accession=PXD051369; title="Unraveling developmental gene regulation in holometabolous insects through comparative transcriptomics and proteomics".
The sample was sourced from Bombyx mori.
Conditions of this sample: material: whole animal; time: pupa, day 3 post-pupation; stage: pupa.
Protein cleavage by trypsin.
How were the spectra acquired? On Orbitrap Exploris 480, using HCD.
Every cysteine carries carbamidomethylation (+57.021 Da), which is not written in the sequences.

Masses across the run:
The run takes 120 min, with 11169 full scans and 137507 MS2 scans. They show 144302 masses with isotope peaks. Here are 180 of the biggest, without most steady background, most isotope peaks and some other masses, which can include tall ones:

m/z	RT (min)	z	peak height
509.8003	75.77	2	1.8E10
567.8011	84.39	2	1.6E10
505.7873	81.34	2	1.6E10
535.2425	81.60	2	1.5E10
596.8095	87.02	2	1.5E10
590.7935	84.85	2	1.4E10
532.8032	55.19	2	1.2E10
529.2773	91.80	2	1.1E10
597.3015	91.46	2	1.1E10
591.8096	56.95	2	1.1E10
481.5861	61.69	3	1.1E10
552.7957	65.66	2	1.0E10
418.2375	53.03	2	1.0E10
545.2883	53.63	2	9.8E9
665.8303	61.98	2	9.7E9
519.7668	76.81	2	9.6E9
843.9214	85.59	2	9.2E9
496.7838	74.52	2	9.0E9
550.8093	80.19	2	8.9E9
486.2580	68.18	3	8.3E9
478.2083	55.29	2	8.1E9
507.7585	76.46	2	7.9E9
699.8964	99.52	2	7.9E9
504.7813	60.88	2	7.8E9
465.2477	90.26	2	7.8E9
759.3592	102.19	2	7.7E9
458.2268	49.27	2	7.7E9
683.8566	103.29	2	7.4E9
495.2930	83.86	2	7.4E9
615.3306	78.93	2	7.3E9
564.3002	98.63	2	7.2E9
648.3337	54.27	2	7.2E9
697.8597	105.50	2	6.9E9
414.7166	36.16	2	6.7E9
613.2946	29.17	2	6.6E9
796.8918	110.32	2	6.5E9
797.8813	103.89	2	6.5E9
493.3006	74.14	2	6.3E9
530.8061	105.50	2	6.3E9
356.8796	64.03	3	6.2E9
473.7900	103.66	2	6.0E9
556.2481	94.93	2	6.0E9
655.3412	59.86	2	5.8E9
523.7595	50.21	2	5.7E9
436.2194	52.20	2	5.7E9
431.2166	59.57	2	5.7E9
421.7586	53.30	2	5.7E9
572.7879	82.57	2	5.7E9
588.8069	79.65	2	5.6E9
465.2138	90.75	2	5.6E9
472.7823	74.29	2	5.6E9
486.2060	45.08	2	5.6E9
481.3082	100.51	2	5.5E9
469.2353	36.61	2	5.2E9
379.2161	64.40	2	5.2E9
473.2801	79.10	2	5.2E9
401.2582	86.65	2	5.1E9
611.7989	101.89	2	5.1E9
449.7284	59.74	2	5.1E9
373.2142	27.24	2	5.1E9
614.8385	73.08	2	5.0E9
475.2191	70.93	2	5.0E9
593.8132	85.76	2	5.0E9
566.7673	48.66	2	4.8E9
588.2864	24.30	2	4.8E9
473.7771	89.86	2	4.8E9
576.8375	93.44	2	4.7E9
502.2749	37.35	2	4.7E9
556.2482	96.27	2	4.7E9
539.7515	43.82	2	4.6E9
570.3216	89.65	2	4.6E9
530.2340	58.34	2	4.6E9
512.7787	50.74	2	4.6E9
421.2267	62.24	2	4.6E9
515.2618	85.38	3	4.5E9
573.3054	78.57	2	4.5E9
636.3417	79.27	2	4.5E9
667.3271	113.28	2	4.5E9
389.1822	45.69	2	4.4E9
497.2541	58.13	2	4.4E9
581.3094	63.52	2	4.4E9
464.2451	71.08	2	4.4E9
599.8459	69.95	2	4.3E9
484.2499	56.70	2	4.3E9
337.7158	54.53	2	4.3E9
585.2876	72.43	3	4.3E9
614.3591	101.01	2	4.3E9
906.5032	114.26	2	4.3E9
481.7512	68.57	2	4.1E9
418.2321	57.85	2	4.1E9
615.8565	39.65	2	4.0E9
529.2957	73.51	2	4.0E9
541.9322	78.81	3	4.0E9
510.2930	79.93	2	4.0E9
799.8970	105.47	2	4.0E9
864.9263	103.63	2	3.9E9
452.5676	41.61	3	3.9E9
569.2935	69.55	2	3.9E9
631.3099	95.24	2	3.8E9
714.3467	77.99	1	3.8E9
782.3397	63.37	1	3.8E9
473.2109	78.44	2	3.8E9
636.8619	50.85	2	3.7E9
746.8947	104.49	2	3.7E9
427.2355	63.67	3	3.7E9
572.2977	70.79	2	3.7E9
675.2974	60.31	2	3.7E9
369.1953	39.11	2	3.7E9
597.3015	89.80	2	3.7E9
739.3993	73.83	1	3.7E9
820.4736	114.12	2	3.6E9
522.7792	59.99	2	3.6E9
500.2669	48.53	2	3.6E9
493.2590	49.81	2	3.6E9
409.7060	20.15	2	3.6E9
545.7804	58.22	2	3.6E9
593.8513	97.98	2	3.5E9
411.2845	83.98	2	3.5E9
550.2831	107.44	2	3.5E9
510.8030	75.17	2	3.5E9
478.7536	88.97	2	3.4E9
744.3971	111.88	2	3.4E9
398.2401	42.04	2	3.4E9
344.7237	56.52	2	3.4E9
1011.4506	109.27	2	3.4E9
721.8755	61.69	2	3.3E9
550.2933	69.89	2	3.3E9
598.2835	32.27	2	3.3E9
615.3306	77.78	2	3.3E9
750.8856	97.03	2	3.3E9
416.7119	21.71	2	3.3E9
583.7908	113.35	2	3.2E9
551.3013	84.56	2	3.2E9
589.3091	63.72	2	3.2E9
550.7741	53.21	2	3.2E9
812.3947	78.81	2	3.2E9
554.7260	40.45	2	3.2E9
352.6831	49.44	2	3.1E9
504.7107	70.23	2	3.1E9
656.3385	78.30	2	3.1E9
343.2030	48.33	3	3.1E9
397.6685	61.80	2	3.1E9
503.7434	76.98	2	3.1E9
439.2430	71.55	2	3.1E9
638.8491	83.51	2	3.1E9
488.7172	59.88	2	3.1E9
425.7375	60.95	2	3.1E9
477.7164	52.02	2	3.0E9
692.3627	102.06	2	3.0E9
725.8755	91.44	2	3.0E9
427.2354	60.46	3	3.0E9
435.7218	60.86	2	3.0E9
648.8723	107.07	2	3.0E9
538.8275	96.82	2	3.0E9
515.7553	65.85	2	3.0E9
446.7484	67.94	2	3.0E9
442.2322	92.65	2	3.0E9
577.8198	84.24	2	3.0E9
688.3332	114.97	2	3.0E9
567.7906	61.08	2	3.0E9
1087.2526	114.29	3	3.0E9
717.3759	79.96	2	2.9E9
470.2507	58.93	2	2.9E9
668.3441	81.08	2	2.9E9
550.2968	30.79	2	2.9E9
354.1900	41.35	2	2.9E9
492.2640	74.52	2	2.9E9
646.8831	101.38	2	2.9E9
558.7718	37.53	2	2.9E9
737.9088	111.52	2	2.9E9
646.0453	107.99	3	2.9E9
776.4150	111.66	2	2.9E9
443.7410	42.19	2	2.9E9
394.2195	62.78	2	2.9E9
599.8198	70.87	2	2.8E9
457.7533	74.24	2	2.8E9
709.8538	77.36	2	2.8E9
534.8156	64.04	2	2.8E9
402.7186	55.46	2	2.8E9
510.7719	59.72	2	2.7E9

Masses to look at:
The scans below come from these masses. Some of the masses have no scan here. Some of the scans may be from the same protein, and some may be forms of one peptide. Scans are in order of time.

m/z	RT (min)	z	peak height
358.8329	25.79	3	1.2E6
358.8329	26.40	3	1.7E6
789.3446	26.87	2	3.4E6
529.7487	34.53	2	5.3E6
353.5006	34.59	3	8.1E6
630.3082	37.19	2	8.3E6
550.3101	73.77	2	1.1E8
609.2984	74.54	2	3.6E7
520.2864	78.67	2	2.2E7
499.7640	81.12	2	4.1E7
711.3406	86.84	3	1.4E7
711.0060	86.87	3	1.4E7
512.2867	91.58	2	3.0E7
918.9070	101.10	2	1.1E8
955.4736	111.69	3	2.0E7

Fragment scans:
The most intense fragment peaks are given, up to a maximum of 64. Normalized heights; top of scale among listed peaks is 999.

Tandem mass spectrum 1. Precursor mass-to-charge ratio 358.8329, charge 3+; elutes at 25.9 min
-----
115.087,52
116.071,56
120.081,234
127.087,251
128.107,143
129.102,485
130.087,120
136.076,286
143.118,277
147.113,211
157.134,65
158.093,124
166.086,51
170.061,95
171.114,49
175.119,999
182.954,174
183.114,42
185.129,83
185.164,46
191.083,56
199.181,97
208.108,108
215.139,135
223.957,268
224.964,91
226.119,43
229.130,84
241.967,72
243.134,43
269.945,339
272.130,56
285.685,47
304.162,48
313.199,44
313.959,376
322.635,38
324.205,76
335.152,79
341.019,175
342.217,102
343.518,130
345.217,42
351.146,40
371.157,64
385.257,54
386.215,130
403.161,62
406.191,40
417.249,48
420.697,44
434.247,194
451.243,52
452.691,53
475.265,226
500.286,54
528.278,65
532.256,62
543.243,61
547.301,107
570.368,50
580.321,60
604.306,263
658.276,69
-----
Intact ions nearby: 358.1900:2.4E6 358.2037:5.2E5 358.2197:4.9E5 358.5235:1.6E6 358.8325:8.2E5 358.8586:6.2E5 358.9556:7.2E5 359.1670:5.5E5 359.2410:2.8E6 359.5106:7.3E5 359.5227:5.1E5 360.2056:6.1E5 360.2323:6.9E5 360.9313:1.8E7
Ion assignments: 143.12 (a2), 158.09 (y1-NH3), 171.11 (b2), 175.12 (y1), 272.13 (y4++), 335.15 (y2), 371.16 (y6-CH4SO++), 403.16 (y6++), 406.19 (y3), 420.70 (y7-CH4SO++), 452.69 (y7++), 543.24 (y4), 658.28 (y5)
Proposed peptide: GLVM[Oxidation]DHACR (confidence 99%)
Source protein: Aminopeptidase N-11 (101737010, I3VR82)

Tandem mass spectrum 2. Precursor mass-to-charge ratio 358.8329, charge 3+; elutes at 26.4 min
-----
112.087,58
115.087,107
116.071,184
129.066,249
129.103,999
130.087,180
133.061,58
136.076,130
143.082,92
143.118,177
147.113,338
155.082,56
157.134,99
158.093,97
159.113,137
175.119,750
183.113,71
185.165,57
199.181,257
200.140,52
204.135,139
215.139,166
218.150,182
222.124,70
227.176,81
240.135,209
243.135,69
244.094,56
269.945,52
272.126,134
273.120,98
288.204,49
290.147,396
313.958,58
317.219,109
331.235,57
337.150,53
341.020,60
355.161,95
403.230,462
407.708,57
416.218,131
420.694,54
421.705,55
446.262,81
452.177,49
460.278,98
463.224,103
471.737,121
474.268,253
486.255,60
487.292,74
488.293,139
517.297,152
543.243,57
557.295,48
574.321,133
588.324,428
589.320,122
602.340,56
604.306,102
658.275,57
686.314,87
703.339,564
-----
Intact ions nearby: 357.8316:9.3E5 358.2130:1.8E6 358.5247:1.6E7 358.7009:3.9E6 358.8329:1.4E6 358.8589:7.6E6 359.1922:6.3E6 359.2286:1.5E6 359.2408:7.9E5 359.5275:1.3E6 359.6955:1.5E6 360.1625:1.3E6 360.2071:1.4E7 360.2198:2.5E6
The same precursor as scan 1. Shared peaks include scan 1's y1, y4, y4++ and y5.
Ion assignments: 112.09 (Imm-R-NH3), 143.12 (a2), 158.09 (y1-NH3), 175.12 (y1), 272.13 (y4++), 543.24 (y4), 658.28 (y5)
Proposed peptide: GLVM[Oxidation]DHACR (confidence 90%)
Source protein: Aminopeptidase N-11 (101737010, I3VR82)

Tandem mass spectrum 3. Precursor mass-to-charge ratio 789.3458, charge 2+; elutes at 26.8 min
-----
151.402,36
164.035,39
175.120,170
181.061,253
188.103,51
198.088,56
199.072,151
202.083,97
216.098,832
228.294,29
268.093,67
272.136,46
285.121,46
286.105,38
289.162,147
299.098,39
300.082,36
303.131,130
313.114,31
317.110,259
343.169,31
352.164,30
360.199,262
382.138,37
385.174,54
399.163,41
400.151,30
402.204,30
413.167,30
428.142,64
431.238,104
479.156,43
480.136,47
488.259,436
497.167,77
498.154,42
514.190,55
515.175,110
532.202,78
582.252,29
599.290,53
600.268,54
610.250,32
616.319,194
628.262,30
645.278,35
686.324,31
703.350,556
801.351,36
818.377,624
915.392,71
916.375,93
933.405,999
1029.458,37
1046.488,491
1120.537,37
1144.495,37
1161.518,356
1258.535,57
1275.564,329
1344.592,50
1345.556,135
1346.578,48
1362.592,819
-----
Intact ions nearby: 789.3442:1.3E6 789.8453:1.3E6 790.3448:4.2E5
Ion assignments: 175.12 (y1), 188.10 (a2), 198.09 (b2-H2O), 199.07 (b2-NH3), 202.08 (internal SN), 216.10 (b2), 272.14 (y2-NH3), 285.12 (b3-H2O), 286.11 (b3-NH3), 289.16 (y2), 299.10 (internal SND-H2O), 303.13 (b3), 317.11 (internal SND), 360.20 (y3), 399.16 (b4-H2O), 400.15 (b4-NH3), 431.24 (y4), 488.26 (y5), 514.19 (b5-H2O), 515.18 (b5-NH3), 532.20 (b5), 599.29 (y6-NH3), 616.32 (y6), 628.26 (b6-NH3), 686.32 (y7-NH3), 703.35 (y7), 801.35 (y8-NH3), 818.38 (y8), 915.39 (y9-H2O), 916.38 (y9-NH3), 933.41 (y9), 1029.46 (y10-NH3), 1046.49 (y10), 1144.50 (y11-NH3), 1161.52 (y11), 1258.54 (y12-NH3), 1275.56 (y12), 1344.59 (y13-H2O), 1345.56 (y13-NH3), 1362.59 (y13)
Proposed peptide: SQSNDLDDSQGAANR (confidence 99%)
Source protein: Aminopeptidase N-11 (101737010, I3VR82)

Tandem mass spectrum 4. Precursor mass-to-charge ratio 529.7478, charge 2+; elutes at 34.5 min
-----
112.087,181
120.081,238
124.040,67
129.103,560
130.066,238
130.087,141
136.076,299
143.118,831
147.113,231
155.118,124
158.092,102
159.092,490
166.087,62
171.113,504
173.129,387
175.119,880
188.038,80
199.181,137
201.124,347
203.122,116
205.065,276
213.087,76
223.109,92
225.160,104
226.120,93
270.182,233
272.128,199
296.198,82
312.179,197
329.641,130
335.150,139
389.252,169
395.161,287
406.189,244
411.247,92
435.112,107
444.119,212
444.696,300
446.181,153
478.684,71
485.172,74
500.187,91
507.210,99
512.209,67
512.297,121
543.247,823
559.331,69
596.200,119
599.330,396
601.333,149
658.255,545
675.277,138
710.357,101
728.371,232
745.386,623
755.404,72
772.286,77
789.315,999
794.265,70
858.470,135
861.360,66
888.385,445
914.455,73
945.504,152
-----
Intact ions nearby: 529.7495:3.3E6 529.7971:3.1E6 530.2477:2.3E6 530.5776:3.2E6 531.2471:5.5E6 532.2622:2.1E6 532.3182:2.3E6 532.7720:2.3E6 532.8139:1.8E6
Relative to scan 1, this peptide measures about 16.00 Da lighter. Recurring here: that scan's b2, y1, y2, y3, y4 and y4++. Shifted by that mass, divided by the ion's charge: that scan's y6++ to 395.16, y7++ to 444.70.
Ion assignments: 112.09 (Imm-R-NH3), 143.12 (a2), 158.09 (y1-NH3), 171.11 (b2), 175.12 (y1), 270.18 (b3), 272.13 (y4++), 329.64 (y5++), 335.15 (y2), 395.16 (y6++), 406.19 (y3), 444.70 (y7++), 543.25 (y4), 772.29 (y6-NH3), 789.32 (y6), 888.39 (y7)
Proposed peptide: GLVMDHACR (confidence 99%)
Source protein: Aminopeptidase N-11 (101737010, I3VR82)
Looks chimeric with: KCEQEWESTVHR, charge 3, m/z 530.25; its peaks: 312.18 (y2), 411.25 (y3), 512.30 (y4), 599.33 (y5), 675.28 (b5), 728.37 (y6), 861.36 (b6), 914.46 (y7)

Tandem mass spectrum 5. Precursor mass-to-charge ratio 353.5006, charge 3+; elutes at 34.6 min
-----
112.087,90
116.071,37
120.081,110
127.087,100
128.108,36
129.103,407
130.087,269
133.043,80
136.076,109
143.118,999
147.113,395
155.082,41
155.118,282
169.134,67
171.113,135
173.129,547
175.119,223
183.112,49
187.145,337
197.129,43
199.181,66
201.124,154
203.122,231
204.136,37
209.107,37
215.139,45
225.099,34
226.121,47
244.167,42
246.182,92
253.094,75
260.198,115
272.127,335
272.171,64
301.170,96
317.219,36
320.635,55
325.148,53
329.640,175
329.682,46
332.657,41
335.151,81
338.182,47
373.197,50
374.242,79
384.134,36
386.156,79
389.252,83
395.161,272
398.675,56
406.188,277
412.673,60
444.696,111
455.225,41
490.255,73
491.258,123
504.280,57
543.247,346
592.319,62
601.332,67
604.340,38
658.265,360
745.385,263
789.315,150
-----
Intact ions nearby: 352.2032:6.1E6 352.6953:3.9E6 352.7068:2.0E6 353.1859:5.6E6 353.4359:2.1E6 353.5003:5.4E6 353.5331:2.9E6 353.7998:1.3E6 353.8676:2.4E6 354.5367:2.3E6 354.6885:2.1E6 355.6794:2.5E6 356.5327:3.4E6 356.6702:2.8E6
The same neutral mass as scan 4, at another charge and at about the same time. The peaks in common include that scan's y2, y3, y4, y4++, y5++, y6, y6++ and y7++.
Ion assignments: 112.09 (Imm-R-NH3), 133.04 (Imm-C(cam)), 143.12 (a2), 171.11 (b2), 175.12 (y1), 272.13 (y4++), 320.64 (y5-H2O++), 329.64 (y5++), 335.15 (y2), 384.13 (internal MDH), 386.16 (y6-H2O++), 395.16 (y6++), 406.19 (y3), 444.70 (y7++), 543.25 (y4), 789.32 (y6)
Proposed peptide: GLVMDHACR (confidence 99%)
Source protein: Aminopeptidase N-11 (101737010, I3VR82)

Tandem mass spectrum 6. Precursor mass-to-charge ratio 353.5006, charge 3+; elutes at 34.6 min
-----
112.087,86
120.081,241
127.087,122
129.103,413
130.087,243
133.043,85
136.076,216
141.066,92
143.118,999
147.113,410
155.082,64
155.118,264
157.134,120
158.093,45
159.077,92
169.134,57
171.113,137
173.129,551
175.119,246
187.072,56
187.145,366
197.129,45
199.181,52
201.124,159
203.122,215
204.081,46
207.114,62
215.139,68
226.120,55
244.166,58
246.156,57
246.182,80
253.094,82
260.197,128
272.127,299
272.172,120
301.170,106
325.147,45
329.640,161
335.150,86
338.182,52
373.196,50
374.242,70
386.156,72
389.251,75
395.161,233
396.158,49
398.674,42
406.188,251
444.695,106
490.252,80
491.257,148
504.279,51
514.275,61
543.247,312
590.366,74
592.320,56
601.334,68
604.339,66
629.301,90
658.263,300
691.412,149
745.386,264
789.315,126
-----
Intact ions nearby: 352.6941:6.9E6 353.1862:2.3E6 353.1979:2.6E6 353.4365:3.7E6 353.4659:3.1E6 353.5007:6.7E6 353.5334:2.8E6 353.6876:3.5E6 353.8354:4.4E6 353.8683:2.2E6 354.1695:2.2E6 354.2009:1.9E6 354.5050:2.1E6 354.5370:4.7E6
Same precursor as scan 5 and at about the same time. Recurring here: scan 5's y2, y3, y4, y4++, y5++, y6, y6++ and y7++.
Ion assignments: 112.09 (Imm-R-NH3), 133.04 (Imm-C(cam)), 143.12 (a2), 158.09 (y1-NH3), 171.11 (b2), 175.12 (y1), 272.13 (y4++), 329.64 (y5++), 335.15 (y2), 386.16 (y6-H2O++), 395.16 (y6++), 406.19 (y3), 444.70 (y7++), 543.25 (y4), 789.32 (y6)
Proposed peptide: GLVMDHACR (confidence 99%)
Source protein: Aminopeptidase N-11 (101737010, I3VR82)

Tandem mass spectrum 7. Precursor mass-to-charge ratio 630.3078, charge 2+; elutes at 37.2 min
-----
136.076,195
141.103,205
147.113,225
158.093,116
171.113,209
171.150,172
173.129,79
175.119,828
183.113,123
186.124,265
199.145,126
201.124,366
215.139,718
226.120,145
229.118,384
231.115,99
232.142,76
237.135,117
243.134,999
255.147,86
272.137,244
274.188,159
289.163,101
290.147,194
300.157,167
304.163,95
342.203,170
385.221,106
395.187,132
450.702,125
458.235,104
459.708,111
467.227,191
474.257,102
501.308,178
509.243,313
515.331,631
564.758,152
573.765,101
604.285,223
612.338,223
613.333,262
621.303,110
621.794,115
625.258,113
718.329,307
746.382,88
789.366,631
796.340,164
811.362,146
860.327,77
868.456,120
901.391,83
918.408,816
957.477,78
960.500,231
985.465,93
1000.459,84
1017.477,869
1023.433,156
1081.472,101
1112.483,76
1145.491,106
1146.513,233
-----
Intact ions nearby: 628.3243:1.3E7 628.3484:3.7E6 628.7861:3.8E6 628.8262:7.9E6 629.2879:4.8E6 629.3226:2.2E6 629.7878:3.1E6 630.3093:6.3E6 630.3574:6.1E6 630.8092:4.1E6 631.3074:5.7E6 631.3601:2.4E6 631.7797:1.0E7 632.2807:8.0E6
Ion assignments: 136.08 (Imm-Y), 158.09 (y1-NH3), 175.12 (y1), 201.12 (internal EV-CO), 215.14 (a2), 229.12 (internal EV), 243.13 (b2), 300.16 (internal VEA), 304.16 (y2), 342.20 (b3), 395.19 (y6++), 450.70 (y7-H2O++), 459.71 (y7++), 467.23 (y3), 509.24 (y8++), 564.76 (y9-H2O++), 573.77 (y9++), 604.29 (y4), 621.30 (prec-H2O++), 621.79 (prec-NH3++), 718.33 (y5), 789.37 (y6), 901.39 (y7-NH3), 918.41 (y7), 1000.46 (y8-NH3), 1017.48 (y8), 1146.51 (y9)
Proposed peptide: LEVEANHYER (confidence 99%)
Source protein: Aminopeptidase N-11 (101737010, I3VR82)

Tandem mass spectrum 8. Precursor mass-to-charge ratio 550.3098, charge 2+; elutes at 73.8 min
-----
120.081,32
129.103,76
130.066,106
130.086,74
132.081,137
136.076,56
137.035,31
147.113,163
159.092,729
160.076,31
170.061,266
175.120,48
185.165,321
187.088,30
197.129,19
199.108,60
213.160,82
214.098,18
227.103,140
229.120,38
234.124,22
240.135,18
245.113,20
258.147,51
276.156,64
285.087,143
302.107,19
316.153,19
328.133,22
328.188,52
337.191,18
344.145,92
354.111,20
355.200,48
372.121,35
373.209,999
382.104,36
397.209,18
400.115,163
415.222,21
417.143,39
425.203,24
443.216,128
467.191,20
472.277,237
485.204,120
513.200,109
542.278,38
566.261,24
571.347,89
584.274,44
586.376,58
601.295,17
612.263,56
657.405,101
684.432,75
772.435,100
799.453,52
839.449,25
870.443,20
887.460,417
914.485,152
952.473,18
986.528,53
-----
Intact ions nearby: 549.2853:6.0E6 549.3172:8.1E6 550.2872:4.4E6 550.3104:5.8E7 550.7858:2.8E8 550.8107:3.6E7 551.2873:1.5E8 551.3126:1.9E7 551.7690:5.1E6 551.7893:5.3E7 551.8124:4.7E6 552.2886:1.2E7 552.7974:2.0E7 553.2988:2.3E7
Ion assignments: 175.12 (y1), 185.17 (a2), 213.16 (b2), 328.19 (b3), 415.22 (a4), 425.20 (b4-H2O), 443.22 (b4), 586.38 (y5), 657.41 (y6), 772.44 (y7), 870.44 (y8-NH3), 887.46 (y8), 986.53 (y9)
Proposed peptide: LVDDALNLAR (confidence 99%)
Source protein: Aminopeptidase N-11 (101737010, I3VR82)

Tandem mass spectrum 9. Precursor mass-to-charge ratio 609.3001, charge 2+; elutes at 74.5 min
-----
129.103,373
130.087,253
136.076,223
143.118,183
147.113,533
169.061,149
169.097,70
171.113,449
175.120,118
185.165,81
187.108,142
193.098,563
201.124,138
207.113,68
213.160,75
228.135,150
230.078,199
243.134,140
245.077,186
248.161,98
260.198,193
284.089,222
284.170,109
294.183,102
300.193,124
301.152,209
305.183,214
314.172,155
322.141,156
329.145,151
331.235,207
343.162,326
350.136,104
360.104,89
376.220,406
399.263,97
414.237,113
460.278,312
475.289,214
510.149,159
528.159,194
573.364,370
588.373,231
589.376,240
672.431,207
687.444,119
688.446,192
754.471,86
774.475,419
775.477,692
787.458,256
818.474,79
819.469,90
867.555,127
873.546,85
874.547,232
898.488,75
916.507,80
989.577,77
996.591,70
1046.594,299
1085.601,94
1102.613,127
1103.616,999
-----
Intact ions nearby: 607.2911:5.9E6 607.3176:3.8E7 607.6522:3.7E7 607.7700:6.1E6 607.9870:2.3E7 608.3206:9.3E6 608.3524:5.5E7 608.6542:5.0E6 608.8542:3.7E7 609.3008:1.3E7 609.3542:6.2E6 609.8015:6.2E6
Ion assignments: 129.10 (y1-H2O), 130.09 (y1-NH3), 147.11 (y1), 169.06 (b2-H2O), 260.20 (y2), 284.09 (b3-H2O), 314.17 (internal IEA), 331.24 (y3), 360.10 (internal DED), 460.28 (y4), 528.16 (b5-H2O), 573.36 (y5), 672.43 (y6), 787.46 (y7), 898.49 (y8-H2O), 916.51 (y8)
Proposed peptide: EGDEDVIEALK (confidence 99%)
Source protein: Aminopeptidase N-11 (101737010, I3VR82)
Looks chimeric with: IGGDVSVLVAGTK, charge 2, m/z 608.35; its peaks: 171.11 (b2), 228.14 (b3), 248.16 (y2), 305.18 (y3), 343.16 (b4), 376.22 (y4), 475.29 (y5), 588.37 (y6), 687.44 (y7), 774.48 (y8), 873.55 (y9), 1102.61 (y12)

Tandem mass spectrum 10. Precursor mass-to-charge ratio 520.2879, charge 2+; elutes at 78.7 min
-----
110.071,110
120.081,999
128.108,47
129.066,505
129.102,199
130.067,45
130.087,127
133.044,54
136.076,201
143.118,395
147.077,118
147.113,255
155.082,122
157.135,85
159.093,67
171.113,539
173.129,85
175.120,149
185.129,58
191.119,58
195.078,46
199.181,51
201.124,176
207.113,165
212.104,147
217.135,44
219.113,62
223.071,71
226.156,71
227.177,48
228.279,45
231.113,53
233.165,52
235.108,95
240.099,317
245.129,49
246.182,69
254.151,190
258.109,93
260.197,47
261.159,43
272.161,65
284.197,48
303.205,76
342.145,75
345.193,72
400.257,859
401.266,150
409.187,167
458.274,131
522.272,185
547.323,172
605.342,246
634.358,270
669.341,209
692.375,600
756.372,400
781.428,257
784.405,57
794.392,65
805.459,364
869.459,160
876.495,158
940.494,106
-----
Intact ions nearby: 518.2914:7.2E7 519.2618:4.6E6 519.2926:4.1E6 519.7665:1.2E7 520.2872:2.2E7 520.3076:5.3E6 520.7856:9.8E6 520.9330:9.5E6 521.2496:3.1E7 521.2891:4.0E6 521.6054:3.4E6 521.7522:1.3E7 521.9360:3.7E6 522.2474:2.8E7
Ion assignments: 120.08 (Imm-F), 143.12 (a2), 171.11 (b2), 175.12 (y1), 254.15 (internal ALS-H2O), 272.16 (internal ALS), 284.20 (b3), 409.19 (y3), 458.27 (y4-CH4SO), 522.27 (y4), 605.34 (y5-CH4SO), 669.34 (y5), 692.38 (y6-CH4SO), 756.37 (y6), 805.46 (y7-CH4SO), 869.46 (y7), 876.50 (y8-CH4SO), 940.49 (y8)
Proposed peptide: VALSFISM[Oxidation]R (confidence 90%)
Source protein: Aminopeptidase N-11 (101737010, I3VR82)
Looks chimeric with: EQFSFPGVK, charge 2, m/z 519.77; its peaks: 147.11 (y1), 246.18 (y2), 258.11 (b2), 303.21 (y3), 400.26 (y4), 547.32 (y5), 634.36 (y6), 781.43 (y7)

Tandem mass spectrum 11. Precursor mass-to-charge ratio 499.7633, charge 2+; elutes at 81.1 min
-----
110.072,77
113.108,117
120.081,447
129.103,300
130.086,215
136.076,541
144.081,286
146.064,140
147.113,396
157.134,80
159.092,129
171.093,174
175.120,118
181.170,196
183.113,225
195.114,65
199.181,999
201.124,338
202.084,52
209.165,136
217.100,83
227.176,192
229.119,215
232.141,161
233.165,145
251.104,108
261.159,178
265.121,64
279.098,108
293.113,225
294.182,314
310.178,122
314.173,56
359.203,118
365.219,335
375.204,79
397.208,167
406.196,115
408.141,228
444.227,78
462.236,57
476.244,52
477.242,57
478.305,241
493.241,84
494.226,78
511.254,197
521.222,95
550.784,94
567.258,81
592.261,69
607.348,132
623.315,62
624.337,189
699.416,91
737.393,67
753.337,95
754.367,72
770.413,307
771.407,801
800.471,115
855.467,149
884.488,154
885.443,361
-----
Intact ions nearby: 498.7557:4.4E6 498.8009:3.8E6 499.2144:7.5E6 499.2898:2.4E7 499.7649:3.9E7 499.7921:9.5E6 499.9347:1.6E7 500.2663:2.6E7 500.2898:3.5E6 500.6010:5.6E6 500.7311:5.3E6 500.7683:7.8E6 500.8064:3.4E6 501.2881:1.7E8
Ion assignments: 120.08 (Imm-F), 129.10 (y1-H2O), 130.09 (y1-NH3), 136.08 (Imm-Y), 147.11 (y1), 201.12 (a2), 229.12 (b2), 294.18 (y2), 314.17 (internal EIA), 365.22 (y3), 406.20 (internal YEI), 408.14 (internal DYE), 478.31 (y4), 521.22 (b4), 607.35 (y5), 770.41 (y6), 885.44 (y7)
Proposed peptide: LDYEIAFK (confidence 99%)
Source protein: Aminopeptidase N-11 (101737010, I3VR82)
Looks chimeric with: IIFLNSYK, charge 2, m/z 499.29; its peaks: 227.18 (b2), 310.18 (y2), 397.21 (y3), 511.25 (y4), 624.34 (y5), 771.41 (y6), 884.49 (y7)

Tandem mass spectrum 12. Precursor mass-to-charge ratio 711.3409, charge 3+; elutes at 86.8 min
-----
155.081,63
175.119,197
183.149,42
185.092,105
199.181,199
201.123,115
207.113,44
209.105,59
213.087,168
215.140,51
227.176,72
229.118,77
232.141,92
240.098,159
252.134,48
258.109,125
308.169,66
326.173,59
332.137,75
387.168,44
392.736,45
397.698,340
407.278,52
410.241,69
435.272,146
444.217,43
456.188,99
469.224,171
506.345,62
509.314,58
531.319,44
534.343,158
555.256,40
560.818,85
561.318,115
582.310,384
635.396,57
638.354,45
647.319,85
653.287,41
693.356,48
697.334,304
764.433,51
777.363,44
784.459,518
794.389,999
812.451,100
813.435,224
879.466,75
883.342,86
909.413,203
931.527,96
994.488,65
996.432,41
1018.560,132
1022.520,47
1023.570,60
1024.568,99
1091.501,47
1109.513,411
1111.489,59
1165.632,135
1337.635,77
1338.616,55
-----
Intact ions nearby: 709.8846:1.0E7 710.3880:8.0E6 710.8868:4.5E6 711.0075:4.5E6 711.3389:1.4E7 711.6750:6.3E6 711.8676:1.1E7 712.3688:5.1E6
Ion assignments: 175.12 (y1), 185.09 (internal DP-CO), 199.18 (a2), 201.12 (internal VT), 209.11 (internal AH), 213.09 (internal DP), 227.18 (b2), 229.12 (internal DL), 326.17 (internal LDP), 397.70 (y6++), 407.28 (a4), 435.27 (b4), 469.22 (y3), 506.35 (a5), 534.34 (b5), 555.26 (b10++), 582.31 (y4), 697.33 (y5), 764.43 (b7), 777.36 (y6-NH3), 794.39 (y6), 879.47 (b8), 909.41 (y7), 994.49 (b9), 1091.50 (b10-H2O), 1109.51 (b10), 1337.64 (b12)
Proposed peptide: LIAHVTEDDDLDPDIYMR as its M+1 isotope (confidence 99%)
Source protein: Aminopeptidase N-11 (101737010, I3VR82)

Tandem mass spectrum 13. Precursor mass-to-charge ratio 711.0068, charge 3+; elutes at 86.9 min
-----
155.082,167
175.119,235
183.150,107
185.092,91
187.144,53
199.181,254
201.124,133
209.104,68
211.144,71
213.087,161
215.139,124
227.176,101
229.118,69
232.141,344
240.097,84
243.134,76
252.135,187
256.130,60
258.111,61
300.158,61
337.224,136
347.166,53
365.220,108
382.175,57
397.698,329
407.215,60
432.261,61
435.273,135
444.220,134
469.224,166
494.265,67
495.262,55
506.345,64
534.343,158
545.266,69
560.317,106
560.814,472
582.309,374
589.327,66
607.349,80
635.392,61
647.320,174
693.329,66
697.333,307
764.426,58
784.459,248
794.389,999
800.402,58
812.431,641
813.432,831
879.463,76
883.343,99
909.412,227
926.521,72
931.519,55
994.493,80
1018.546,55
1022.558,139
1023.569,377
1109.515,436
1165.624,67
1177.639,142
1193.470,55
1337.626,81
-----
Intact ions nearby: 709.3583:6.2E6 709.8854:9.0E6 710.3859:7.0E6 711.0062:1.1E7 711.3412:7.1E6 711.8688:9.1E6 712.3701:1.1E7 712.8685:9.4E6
Ion assignments: 175.12 (y1), 199.18 (a2), 227.18 (b2), 397.70 (y6++), 435.27 (b4), 469.22 (y3), 506.35 (a5), 534.34 (b5), 582.31 (y4), 635.39 (b6), 697.33 (y5), 764.43 (b7), 794.39 (y6), 879.46 (b8), 909.41 (y7), 994.49 (b9), 1109.52 (b10), 1337.63 (b12)
Proposed peptide: LIAHVTEDDDLDPDIYMR (confidence 99%)
Source protein: Aminopeptidase N-11 (101737010, I3VR82)

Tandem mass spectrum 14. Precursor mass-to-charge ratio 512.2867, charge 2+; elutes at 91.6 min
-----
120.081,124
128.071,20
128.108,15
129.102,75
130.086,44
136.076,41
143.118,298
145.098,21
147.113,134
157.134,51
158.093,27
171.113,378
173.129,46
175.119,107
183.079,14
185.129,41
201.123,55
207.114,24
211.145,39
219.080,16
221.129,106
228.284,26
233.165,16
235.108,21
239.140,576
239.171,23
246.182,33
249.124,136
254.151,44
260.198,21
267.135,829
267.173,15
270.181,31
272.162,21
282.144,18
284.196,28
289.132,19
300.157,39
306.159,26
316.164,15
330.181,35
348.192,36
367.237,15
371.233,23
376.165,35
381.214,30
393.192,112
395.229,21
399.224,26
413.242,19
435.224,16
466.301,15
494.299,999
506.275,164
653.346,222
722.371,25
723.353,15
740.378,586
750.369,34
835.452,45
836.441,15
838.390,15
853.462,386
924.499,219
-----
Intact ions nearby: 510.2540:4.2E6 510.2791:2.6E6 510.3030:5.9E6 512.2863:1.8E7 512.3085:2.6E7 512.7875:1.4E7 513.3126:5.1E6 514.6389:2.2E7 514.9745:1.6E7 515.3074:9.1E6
Relative to scan 10, this peptide measures about 16.00 Da lighter. Shared peaks include that scan's b2, b3 and y1. Moved by the same mass: that scan's y3 to 393.19, y4 to 506.28, y5 to 653.35, y6 to 740.38, y7 to 853.46.
Ion assignments: 120.08 (Imm-F), 143.12 (a2), 157.13 (internal AL-CO), 158.09 (y1-NH3), 171.11 (b2), 173.13 (internal LS-CO), 175.12 (y1), 185.13 (internal AL), 201.12 (internal LS), 207.11 (internal SF-CO), 219.08 (internal SM), 235.11 (internal SF), 254.15 (internal ALS-H2O), 272.16 (internal ALS), 284.20 (b3), 289.13 (y2-NH3), 306.16 (y2), 330.18 (internal LSF-H2O), 348.19 (internal LSF), 371.23 (b4), 376.17 (y3-NH3), 393.19 (y3), 435.22 (internal SFIS), 506.28 (y4), 653.35 (y5), 722.37 (y6-H2O), 723.35 (y6-NH3), 740.38 (y6), 835.45 (y7-H2O), 836.44 (y7-NH3), 853.46 (y7), 924.50 (y8)
Proposed peptide: VALSFISMR (confidence 99%)
Source protein: Aminopeptidase N-11 (101737010, I3VR82)

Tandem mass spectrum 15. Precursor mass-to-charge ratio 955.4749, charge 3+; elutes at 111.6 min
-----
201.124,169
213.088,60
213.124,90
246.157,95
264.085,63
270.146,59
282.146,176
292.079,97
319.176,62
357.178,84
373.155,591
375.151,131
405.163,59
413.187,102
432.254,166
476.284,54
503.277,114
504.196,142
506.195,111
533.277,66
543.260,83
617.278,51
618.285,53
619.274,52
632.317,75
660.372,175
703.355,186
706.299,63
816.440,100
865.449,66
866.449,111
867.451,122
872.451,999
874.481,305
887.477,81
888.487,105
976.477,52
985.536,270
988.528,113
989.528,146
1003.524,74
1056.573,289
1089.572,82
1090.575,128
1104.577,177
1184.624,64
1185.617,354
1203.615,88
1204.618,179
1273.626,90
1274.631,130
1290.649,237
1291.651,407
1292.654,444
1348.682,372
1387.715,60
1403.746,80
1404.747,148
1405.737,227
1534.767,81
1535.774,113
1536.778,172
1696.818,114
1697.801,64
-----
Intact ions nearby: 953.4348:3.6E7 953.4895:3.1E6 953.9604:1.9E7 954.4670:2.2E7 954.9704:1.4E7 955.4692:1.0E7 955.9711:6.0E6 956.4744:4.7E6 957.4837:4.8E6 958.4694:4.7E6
Ion assignments: 201.12 (b2), 476.28 (y4), 874.48 (y8), 1003.52 (y9), 1104.58 (y10), 1387.72 (y13-H2O), 1405.74 (y13)
Proposed peptide: TVGALEDEIGFNPDTSLTEPAMVSLTR as its M+1 isotope (confidence 90%)
Source protein: Aminopeptidase N-11 (101737010, I3VR82)

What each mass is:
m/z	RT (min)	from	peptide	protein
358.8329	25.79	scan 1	GLVM[Oxidation]DHACR	Aminopeptidase N-11 (I3VR82)
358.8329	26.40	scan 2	GLVM[Oxidation]DHACR	Aminopeptidase N-11 (I3VR82)
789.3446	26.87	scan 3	SQSNDLDDSQGAANR	Aminopeptidase N-11 (I3VR82)
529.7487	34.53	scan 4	GLVMDHACR	Aminopeptidase N-11 (I3VR82)
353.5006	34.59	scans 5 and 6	GLVMDHACR	Aminopeptidase N-11 (I3VR82)
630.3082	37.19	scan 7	LEVEANHYER	Aminopeptidase N-11 (I3VR82)
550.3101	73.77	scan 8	LVDDALNLAR	Aminopeptidase N-11 (I3VR82)
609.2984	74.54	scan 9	EGDEDVIEALK	Aminopeptidase N-11 (I3VR82)
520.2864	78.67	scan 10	VALSFISM[Oxidation]R	Aminopeptidase N-11 (I3VR82)
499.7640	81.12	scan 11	LDYEIAFK	Aminopeptidase N-11 (I3VR82)
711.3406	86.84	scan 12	LIAHVTEDDDLDPDIYMR as its M+1 isotope	Aminopeptidase N-11 (I3VR82)
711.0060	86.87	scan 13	LIAHVTEDDDLDPDIYMR	Aminopeptidase N-11 (I3VR82)
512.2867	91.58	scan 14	VALSFISMR	Aminopeptidase N-11 (I3VR82)
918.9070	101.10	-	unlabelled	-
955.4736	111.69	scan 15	TVGALEDEIGFNPDTSLTEPAMVSLTR as its M+1 isotope	Aminopeptidase N-11 (I3VR82)

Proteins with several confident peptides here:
- Scans 1, 2, 3, 4, 5, 6, 7, 8, 9, 10, 11, 12, 13, 14 and 15: 9 peptides of Aminopeptidase N-11 (101737010, I3VR82). These scans cover residues 655-664, 668-675, 703-720, 725-760, 802-812, 815-824, 876-884 and 924-938 of its 987 residues.